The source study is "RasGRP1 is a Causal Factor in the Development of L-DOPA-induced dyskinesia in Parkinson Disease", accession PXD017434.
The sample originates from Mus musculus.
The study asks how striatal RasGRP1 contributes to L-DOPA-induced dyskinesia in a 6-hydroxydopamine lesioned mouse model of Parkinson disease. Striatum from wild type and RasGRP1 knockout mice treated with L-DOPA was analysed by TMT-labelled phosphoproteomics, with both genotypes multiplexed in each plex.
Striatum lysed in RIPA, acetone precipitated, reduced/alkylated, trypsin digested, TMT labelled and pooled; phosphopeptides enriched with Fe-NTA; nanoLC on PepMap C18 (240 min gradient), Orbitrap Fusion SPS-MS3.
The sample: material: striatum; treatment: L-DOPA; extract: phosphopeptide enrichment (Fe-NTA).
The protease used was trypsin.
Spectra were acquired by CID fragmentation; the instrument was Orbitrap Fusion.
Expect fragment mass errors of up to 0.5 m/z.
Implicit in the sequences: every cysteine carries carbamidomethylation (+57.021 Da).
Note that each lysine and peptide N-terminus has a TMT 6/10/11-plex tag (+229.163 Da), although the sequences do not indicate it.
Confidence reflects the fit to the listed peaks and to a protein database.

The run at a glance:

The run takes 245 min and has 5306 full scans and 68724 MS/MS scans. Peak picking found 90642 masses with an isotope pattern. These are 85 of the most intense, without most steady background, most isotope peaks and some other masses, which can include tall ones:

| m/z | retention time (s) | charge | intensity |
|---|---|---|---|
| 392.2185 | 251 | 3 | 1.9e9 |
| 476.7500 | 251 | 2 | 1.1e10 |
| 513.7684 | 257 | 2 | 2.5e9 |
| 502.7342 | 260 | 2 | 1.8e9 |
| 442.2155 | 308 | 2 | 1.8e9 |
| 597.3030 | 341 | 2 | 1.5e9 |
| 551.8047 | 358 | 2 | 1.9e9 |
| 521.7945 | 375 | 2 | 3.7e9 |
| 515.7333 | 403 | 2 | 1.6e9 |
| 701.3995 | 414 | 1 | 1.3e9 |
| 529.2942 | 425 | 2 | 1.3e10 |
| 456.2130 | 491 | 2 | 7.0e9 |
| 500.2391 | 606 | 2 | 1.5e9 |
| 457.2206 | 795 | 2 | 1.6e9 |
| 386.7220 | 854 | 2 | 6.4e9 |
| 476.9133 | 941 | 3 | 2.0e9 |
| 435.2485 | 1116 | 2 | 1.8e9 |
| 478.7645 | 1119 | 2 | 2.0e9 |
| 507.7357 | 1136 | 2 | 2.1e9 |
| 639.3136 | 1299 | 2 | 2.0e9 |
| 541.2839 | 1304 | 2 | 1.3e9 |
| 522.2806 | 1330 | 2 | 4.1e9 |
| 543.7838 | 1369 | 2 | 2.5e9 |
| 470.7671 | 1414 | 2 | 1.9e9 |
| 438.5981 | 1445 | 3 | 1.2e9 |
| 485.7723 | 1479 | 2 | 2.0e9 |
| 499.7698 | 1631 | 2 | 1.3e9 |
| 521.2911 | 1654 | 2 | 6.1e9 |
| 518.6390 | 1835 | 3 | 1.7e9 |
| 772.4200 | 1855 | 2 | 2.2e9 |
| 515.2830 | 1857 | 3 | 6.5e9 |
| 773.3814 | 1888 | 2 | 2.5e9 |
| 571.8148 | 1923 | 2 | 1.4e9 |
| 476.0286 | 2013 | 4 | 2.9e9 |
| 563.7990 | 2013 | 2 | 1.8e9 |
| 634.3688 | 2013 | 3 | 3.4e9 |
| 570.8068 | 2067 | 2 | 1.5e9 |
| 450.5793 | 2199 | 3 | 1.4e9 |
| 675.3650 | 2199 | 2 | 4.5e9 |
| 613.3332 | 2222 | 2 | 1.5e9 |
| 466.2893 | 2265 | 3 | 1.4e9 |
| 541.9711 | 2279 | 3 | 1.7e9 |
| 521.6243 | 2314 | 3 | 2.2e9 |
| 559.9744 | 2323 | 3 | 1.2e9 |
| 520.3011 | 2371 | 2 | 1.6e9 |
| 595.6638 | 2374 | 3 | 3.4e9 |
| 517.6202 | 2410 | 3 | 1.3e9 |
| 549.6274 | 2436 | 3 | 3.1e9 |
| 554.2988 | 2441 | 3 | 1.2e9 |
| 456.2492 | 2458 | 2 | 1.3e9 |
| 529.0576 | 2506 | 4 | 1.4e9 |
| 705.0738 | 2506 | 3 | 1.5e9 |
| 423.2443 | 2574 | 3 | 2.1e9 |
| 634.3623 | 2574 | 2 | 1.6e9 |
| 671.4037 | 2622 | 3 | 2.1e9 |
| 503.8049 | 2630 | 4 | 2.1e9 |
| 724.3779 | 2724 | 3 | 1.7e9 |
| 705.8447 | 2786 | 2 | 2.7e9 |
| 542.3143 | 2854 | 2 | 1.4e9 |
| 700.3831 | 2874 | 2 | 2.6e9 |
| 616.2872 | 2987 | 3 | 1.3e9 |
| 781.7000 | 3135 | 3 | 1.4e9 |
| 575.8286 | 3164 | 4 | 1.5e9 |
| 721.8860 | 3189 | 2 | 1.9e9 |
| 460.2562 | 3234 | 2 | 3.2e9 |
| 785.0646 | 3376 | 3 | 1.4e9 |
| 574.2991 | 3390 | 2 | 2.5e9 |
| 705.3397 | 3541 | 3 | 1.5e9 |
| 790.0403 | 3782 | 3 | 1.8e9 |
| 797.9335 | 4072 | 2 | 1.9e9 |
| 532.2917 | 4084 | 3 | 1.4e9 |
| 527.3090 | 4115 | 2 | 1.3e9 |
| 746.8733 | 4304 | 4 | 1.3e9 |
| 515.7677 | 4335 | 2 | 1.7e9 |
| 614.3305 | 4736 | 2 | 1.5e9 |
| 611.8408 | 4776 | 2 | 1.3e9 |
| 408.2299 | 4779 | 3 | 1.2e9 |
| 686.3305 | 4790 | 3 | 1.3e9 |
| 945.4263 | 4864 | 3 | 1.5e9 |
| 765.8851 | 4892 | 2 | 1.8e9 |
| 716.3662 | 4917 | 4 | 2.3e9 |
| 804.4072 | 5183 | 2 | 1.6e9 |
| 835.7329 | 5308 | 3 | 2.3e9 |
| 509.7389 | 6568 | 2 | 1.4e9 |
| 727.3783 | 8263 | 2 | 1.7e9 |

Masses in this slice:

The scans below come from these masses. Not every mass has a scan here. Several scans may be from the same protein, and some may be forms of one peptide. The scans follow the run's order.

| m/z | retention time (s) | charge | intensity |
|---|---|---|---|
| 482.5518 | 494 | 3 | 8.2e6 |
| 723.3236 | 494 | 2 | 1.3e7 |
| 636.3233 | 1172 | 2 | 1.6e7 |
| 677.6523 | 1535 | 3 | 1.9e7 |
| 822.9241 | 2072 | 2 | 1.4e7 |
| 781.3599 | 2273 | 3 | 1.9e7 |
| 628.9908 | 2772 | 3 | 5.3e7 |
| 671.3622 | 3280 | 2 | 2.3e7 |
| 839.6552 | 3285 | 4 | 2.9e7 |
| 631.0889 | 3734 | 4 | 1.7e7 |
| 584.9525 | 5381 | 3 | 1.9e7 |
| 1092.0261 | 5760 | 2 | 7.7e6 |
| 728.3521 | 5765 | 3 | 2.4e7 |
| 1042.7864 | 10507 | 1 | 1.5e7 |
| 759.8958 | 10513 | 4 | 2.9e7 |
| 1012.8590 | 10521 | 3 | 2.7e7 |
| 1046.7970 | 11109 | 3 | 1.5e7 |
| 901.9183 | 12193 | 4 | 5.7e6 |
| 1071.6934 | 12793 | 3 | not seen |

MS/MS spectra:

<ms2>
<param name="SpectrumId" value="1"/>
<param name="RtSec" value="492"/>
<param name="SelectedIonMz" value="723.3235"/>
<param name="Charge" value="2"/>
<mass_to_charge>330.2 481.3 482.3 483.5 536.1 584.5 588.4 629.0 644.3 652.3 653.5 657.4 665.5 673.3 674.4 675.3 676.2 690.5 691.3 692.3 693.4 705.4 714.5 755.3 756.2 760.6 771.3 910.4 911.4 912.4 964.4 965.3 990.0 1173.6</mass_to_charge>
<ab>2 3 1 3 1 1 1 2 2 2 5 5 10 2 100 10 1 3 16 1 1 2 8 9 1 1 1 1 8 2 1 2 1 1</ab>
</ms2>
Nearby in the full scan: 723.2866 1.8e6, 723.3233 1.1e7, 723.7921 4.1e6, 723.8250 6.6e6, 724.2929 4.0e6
Rank 1: GTSTDS(ph)PCRR
P(correct): 0.85
Other contenders: n/a
Peak identities: 674.4 -> precursor-H3PO4++, 691.3 -> b5, 755.3 -> y5, 714.5 -> precursor-H2O++, 657.4 -> y5-H3PO4, 692.3 -> b5 13C, 1173.6 -> b9-H3PO4, 756.2 -> y5 13C

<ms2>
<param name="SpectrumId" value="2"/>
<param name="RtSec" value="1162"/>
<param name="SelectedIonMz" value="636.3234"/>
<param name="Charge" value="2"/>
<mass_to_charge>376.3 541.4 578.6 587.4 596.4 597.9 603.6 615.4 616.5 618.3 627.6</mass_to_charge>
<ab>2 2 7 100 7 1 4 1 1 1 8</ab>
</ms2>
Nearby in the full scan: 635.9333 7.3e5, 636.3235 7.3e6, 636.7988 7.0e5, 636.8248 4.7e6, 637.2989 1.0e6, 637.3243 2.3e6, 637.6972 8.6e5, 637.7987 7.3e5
Rank 1: unidentified

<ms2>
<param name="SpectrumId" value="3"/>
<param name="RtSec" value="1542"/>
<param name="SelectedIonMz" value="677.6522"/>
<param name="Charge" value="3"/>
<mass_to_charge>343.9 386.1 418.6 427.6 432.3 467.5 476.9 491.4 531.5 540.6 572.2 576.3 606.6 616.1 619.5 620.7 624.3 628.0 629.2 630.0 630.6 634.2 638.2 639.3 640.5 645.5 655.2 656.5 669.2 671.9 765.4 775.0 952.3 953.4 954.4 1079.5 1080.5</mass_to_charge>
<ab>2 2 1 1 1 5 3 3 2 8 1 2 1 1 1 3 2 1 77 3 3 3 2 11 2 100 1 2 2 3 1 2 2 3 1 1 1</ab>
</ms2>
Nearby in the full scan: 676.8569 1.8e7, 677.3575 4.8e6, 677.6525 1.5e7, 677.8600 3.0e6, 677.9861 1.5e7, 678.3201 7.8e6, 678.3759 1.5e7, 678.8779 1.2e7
Rank 1: RPS(ph)DSVQPAQHSPCR
P(correct): 0.85
Other contenders: RPSDS(ph)VQPAQHSPCR (0.10)
The site of the modification is ambiguous.
Peak identities, assuming the first: 645.5 -> precursor-H3PO4+++, 639.3 -> b10-H3PO4++, 540.6 -> y9++ or b7++, 634.2 -> y11++, 476.9 -> y8++, 491.4 -> b7-H3PO4++

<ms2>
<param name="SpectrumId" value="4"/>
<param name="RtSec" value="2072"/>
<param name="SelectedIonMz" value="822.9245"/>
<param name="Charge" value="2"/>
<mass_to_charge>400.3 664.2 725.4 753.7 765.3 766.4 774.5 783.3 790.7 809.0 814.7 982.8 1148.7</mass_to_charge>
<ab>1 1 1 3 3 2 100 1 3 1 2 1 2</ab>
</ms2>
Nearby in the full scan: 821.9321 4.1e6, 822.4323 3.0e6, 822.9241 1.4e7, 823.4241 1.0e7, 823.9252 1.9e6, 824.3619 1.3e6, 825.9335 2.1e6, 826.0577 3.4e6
Rank 1: QEPLRQPS(ph)PQR
P(correct): 0.60
Other contenders: n/a
Peak identities: 400.3 -> y3

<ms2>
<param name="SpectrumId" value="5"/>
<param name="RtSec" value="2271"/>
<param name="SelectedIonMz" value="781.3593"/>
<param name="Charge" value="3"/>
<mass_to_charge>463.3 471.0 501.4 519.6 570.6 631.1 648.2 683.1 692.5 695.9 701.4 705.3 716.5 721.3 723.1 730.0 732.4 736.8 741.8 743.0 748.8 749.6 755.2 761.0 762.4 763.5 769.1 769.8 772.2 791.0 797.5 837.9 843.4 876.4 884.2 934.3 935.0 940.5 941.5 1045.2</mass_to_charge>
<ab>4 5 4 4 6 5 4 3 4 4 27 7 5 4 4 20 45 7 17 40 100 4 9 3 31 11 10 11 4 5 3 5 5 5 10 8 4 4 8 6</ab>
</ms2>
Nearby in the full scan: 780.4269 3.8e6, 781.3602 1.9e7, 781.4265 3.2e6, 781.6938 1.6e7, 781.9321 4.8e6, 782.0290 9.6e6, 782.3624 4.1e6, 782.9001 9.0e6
Rank 1: RDS(ph)SEGPPGSEGDGGGQSK
P(correct): 0.70
Other contenders: RDSS(ph)EGPPGSEGDGGGQSK (0.30)
The site of the modification is ambiguous.
Peak identities, assuming the first: 748.8 -> precursor-H3PO4+++, 762.4 -> y6, 701.4 -> y13++, 730.0 -> y14++, 741.8 -> b13-H3PO4++, 763.5 -> y6 13C, 884.2 -> b5, 755.2 -> b4, 934.3 -> y8, 837.9 -> y16++, 843.4 -> b6-H3PO4, 876.4 -> b16++, 935.0 -> b18-H3PO4++, 463.3 -> y2, 648.2 -> y4

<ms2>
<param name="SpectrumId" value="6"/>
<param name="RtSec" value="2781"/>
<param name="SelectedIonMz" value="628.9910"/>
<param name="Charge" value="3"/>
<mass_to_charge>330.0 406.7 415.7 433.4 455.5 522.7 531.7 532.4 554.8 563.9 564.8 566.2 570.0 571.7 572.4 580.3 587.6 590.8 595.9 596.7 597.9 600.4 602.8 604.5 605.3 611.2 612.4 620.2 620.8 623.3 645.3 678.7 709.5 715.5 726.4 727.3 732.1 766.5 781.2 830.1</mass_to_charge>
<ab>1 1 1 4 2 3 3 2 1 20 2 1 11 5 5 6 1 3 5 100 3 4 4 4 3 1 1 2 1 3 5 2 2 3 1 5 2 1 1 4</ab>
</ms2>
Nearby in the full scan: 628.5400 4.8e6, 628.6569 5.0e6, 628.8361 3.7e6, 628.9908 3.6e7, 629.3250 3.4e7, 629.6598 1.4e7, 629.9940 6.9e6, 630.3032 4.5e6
Rank 1: none found

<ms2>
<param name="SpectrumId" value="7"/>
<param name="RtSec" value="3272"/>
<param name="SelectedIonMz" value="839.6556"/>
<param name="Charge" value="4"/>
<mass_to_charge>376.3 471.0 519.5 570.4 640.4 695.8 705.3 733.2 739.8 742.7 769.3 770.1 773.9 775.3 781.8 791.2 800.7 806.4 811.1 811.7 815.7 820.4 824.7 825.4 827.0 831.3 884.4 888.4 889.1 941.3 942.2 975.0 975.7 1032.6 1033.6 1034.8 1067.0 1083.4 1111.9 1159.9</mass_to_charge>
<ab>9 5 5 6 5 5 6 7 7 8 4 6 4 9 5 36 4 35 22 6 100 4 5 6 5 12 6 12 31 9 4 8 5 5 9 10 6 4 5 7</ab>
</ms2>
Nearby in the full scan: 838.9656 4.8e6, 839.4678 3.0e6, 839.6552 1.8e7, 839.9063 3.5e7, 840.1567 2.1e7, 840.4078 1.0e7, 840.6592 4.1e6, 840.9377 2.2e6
Rank 1: RDS(ph)SEGPPGSEGDGGGQSKPSSGGGVDK
P(correct): 0.60
Other contenders: RDSS(ph)EGPPGSEGDGGGQSKPSSGGGVDK (0.35); RDSSEGPPGS(ph)EGDGGGQSKPSSGGGVDK (0.05)
The site of the modification is ambiguous.
Peak identities, assuming the first: 791.2 -> b13++, 888.4 -> y15++, 376.3 -> y1, 941.3 -> b6, 775.3 -> b20-H3PO4+++ or b19+++, 975.0 -> y17++ or b18-H2O++, 884.4 -> b5, 570.4 -> b3-H3PO4, 1032.6 -> y9, 942.2 -> b6 13C

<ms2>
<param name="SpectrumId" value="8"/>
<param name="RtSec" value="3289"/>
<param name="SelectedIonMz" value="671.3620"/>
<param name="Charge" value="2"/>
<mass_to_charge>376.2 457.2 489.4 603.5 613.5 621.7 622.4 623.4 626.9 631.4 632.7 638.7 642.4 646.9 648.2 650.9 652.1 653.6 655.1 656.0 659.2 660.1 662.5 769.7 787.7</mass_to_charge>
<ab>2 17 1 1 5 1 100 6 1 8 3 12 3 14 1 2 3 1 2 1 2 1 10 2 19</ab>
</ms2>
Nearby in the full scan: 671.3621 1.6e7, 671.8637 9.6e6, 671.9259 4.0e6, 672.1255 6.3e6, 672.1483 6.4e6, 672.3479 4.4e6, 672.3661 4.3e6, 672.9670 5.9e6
Rank 1: SAS(ph)PSNIK
P(correct): 0.65
Other contenders: S(ph)ASPSNIK (0.10)
The site of the modification is ambiguous.
Peak identities, assuming the first: 622.4 -> precursor-H3PO4++, 787.7 -> y5, 457.2 -> b3-H3PO4, 662.5 -> precursor-H2O++, 652.1 -> b4, 376.2 -> y1

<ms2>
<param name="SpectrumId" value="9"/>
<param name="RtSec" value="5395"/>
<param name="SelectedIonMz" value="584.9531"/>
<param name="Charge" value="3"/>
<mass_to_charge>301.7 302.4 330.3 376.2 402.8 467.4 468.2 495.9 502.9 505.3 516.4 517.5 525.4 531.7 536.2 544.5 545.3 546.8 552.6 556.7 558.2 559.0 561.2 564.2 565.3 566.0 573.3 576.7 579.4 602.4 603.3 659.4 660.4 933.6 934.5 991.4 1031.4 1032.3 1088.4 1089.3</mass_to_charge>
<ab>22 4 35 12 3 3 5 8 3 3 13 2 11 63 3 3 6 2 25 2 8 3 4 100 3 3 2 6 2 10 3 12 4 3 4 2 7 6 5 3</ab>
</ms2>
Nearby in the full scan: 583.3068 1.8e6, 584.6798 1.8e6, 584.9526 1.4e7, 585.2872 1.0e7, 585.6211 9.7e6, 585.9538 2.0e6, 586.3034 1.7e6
Rank 1: none found

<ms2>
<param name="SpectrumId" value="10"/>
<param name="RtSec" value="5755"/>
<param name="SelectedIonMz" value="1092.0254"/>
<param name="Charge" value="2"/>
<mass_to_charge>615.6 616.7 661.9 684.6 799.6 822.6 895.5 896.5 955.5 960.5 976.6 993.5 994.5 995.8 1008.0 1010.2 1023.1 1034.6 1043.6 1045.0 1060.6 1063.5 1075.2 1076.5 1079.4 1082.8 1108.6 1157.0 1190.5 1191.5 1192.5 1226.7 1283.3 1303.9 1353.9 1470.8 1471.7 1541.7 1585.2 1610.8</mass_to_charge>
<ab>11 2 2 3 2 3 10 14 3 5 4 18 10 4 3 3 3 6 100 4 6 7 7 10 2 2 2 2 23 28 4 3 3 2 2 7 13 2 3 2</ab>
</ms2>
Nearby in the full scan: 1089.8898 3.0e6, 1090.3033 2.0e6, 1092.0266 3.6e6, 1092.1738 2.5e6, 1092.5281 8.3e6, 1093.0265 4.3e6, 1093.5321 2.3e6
Rank 1: TELCENVDPNS(ph)PAAK
P(correct): 0.99
Other contenders: n/a
Peak identities: 1190.5 -> b8, 993.5 -> y7, 896.5 -> y6, 615.6 -> y4, 994.5 -> y7 13C, 895.5 -> y7-H3PO4, 1470.8 -> b11-H3PO4, 684.6 -> y5-H3PO4, 616.7 -> y4 13C, 1610.8 -> y12, 1108.6 -> y8

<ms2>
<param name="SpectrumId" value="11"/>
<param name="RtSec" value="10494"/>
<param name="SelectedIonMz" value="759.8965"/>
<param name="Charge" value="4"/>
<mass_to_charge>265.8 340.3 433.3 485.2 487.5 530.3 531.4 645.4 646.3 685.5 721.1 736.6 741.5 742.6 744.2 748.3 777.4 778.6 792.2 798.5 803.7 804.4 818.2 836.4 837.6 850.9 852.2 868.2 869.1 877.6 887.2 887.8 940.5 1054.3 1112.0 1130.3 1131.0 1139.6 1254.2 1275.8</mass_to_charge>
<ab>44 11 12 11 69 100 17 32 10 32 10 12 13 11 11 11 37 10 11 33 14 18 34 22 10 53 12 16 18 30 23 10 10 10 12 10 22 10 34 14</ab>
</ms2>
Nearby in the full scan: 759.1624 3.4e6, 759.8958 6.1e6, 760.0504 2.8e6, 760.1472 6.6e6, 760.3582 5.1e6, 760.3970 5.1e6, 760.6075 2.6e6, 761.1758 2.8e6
Rank 1: VLTPTQVMNRPSSIS(ph)WDGLDPGK
P(correct): 0.65
Other contenders: VLTPTQVMNRPSS(ph)ISWDGLDPGK (0.20); VLTPTQVMNRPS(ph)SISWDGLDPGK (0.10)
The site of the modification is ambiguous.
Peak identities, assuming the first: 530.3 -> y3, 265.8 -> y3++, 777.4 -> b12++, 1254.2 -> b20++, 798.5 -> y6-NH3, 685.5 -> b10++, 645.4 -> y4, 877.6 -> b14++, 1131.0 -> b18-H2O++, 531.4 -> y3 13C, 741.5 -> b5, 1112.0 -> b17++, 433.3 -> y2, 646.3 -> y4 13C, 1054.3 -> b16++

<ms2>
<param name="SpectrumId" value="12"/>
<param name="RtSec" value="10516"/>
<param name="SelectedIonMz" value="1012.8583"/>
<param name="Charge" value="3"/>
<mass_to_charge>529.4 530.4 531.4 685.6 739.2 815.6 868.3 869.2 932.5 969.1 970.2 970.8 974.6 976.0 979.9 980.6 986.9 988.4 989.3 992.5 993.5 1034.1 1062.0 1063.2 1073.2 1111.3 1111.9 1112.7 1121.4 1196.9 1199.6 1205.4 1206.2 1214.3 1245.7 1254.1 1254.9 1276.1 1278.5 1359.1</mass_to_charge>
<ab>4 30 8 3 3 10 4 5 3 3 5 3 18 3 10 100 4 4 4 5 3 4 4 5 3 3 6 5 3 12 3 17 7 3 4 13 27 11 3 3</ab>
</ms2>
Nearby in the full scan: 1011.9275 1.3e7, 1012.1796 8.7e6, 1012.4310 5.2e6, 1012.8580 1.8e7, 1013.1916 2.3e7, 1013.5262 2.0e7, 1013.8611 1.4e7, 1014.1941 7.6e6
Rank 1: VLTPTQVMNRPSS(ph)ISWDGLDPGK
P(correct): 0.35
Other contenders: VLTPTQVMNRPSSIS(ph)WDGLDPGK (0.30); VLTPTQVMNRPS(ph)SISWDGLDPGK (0.25)
The site of the modification is ambiguous.
Peak identities, assuming the first: 980.6 -> precursor-H3PO4+++, 530.4 -> y3, 1205.4 -> b20-H3PO4++, 1254.1 -> b20++ or b21-H3PO4++, 1196.9 -> b19++, 815.6 -> y6, 531.4 -> y3 13C, 685.6 -> b10++

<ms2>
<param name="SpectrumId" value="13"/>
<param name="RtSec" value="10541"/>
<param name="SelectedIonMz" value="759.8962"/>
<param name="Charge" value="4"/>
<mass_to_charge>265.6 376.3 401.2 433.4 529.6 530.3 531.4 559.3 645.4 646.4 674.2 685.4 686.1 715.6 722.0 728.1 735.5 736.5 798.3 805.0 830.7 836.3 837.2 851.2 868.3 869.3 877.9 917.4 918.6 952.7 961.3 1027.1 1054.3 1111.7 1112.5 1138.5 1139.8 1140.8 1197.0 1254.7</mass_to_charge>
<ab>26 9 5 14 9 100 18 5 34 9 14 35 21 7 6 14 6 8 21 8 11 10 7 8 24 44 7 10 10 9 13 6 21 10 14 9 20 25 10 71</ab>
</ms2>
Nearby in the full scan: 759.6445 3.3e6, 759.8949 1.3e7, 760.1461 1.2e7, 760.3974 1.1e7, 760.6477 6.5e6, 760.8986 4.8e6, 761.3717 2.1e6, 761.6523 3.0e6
Rank 1: VLTPTQVMNRPSS(ph)ISWDGLDPGK
P(correct): 0.45
Other contenders: VLTPTQVMNRPS(ph)SISWDGLDPGK (0.40); VLTPTQVMNRPSSIS(ph)WDGLDPGK (0.05)
The site of the modification is ambiguous.
Peak identities, assuming the first: 530.3 -> y3, 685.4 -> b10++, 645.4 -> y4, 265.6 -> y3++, 1054.3 -> b16++, 531.4 -> y3 13C, 433.4 -> y2, 961.3 -> b15++, 1111.7 -> b17++, 917.4 -> b14++, 1197.0 -> b19++, 646.4 -> y4 13C, 376.3 -> y1, 735.5 -> precursor-H3PO4++++

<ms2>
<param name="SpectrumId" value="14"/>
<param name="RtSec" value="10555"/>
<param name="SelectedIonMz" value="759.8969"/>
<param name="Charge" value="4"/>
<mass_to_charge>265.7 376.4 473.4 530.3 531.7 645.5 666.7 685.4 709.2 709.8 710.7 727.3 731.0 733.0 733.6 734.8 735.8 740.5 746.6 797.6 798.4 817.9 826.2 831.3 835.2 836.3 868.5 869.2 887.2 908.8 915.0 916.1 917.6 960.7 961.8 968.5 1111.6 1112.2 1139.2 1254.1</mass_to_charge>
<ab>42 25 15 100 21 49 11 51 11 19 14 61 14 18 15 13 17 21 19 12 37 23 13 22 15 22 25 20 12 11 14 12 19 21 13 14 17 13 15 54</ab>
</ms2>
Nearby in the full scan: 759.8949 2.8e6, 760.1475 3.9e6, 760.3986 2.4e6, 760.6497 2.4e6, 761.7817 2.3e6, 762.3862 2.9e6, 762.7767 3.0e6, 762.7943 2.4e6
Rank 1: VLTPTQVMNRPS(ph)SISWDGLDPGK
P(correct): 0.45
Other contenders: VLTPTQVMNRPSS(ph)ISWDGLDPGK (0.45); VLTPTQVMNRPSSIS(ph)WDGLDPGK (0.10)
The site of the modification is ambiguous.
Peak identities, assuming the first: 530.3 -> y3, 1254.1 -> b20++, 685.4 -> b10++, 645.5 -> y4, 265.7 -> y3++, 868.5 -> b14-H3PO4++, 376.4 -> y1, 817.9 -> b12++, 740.5 -> y5-H2O, 917.6 -> b14++, 735.8 -> precursor-H3PO4++++, 1111.6 -> b17++, 968.5 -> b7, 797.6 -> y6-H2O

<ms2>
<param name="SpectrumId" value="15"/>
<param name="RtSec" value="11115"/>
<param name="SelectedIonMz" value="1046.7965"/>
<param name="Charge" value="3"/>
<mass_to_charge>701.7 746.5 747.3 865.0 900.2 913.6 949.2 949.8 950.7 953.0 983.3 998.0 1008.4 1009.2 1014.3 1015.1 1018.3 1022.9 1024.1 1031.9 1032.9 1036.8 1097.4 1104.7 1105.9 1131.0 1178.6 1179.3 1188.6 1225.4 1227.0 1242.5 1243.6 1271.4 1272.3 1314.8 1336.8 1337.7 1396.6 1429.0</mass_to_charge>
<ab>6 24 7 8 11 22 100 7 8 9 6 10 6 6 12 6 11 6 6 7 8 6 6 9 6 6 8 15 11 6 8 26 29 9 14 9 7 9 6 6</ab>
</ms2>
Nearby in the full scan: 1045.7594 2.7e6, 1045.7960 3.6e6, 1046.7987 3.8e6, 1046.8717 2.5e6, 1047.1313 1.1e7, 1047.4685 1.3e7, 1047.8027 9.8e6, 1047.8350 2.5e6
Rank 1: EKEPAEGNESS(ph)EAPS(ph)PVNAMNSFV
P(correct): 0.40
Other contenders: EKEPAEGNES(ph)SEAPS(ph)PVNAMNSFV (0.40)
The site of the modification is ambiguous.
Peak identities, assuming the first: 949.2 -> b13++, 1242.5 -> y11, 913.6 -> b12++, 1179.3 -> b17++, 1014.3 -> precursor-H3PO4+++, 900.2 -> b13-H3PO4++, 998.0 -> b14++, 1271.4 -> b19++, 1227.0 -> b18-H2O++, 1031.9 -> b15-H3PO4++, 1225.4 -> y11-NH3

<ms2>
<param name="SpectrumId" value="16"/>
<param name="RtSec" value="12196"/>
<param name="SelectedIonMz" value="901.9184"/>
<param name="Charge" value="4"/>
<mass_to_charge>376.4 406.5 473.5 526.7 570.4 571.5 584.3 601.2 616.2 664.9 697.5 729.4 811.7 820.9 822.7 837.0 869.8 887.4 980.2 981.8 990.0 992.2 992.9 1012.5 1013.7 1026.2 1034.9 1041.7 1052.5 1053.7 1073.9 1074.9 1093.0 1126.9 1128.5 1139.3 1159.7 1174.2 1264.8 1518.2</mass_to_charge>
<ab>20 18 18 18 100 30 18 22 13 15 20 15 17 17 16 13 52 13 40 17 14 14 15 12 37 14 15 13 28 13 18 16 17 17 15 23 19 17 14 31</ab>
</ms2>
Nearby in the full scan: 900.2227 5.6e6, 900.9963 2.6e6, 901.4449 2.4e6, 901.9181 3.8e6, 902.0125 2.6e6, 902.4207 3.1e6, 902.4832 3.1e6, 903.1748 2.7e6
Rank 1: SAPVLNQIFEEGES(ph)DDEFDMDENLPPK at M+1
P(correct): 0.90
Other contenders: n/a
Peak identities: 570.4 -> y3, 571.5 -> y3 13C, 1052.5 -> b8, 376.4 -> y1, 697.5 -> b5, 584.3 -> b4, 406.5 -> b6++, 1073.9 -> y16++, 473.5 -> y2, 811.7 -> b6, 822.7 -> b13++, 729.4 -> b11++, 664.9 -> b10++, 1053.7 -> b8 13C, 1041.7 -> y7

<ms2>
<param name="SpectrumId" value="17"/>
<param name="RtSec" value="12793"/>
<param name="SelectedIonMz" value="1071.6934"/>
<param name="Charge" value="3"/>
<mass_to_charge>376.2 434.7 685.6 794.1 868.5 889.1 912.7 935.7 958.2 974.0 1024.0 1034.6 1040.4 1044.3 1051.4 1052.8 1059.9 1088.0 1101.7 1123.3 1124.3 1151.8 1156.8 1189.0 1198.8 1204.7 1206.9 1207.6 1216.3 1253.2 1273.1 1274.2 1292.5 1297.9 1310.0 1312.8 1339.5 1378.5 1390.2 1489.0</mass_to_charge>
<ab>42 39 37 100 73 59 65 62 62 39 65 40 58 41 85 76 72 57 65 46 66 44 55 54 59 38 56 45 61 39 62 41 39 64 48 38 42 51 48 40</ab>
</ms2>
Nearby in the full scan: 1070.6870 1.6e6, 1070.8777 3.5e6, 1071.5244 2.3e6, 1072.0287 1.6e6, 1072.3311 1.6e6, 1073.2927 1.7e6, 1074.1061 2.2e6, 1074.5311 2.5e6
Rank 1: unidentified

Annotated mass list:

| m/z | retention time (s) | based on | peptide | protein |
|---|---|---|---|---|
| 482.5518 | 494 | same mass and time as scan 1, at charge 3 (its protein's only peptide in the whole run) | GTSTDS(ph)PCRR | Mapk8ip1 (rests on one peptide) |
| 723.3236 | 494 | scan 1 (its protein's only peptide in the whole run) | GTSTDS(ph)PCRR | Mapk8ip1 (rests on one peptide) |
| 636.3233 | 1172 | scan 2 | unassigned | - |
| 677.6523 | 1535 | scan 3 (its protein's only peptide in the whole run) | RPS(ph)DSVQPAQHSPCR (site uncertain) | Rtkn (rests on one peptide) |
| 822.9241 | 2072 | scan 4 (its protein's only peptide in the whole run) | QEPLRQPS(ph)PQR (uncertain) | Nlgn3, if the peptide is right (rests on one peptide) |
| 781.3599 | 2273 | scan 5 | RDS(ph)SEGPPGSEGDGGGQSK (site uncertain) | Snrk |
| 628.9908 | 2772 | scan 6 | unassigned | - |
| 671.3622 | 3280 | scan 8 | SAS(ph)PSNIK (uncertain) | Snrk, if the peptide is right |
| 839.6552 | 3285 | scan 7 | RDS(ph)SEGPPGSEGDGGGQSKPSSGGGVDK (site uncertain) | Snrk |
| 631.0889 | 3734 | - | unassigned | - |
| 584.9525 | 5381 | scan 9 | unassigned | - |
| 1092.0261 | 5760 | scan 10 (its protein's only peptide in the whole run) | TELCENVDPNS(ph)PAAK | Grm7 (rests on one peptide) |
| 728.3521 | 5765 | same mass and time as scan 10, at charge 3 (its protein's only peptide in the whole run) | TELCENVDPNS(ph)PAAK | Grm7 (rests on one peptide) |
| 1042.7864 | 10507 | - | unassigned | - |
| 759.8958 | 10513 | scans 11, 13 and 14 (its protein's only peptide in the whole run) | VLTPTQVMNRPSSIS(ph)WDGLDPGK (site uncertain) | Pebp1 (rests on one peptide) |
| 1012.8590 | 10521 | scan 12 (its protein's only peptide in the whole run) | VLTPTQVMNRPSS(ph)ISWDGLDPGK (site uncertain) | Pebp1 (rests on one peptide) |
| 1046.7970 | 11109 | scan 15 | EKEPAEGNESS(ph)EAPS(ph)PVNAMNSFV (only a guess) | Nrcam (or a close relative), if the peptide is right |
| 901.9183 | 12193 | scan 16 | SAPVLNQIFEEGES(ph)DDEFDMDENLPPK at M+1 | Snrk |
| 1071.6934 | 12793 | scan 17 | unassigned | - |

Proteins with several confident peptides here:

- Scans 5, 7 and 16: 3 peptides of SNF-related serine/threonine-protein kinase (Snrk, Q8VDU5). These scans cover residues 482-508 and 567-594 of its 748 residues. Scan 8 may belong here too.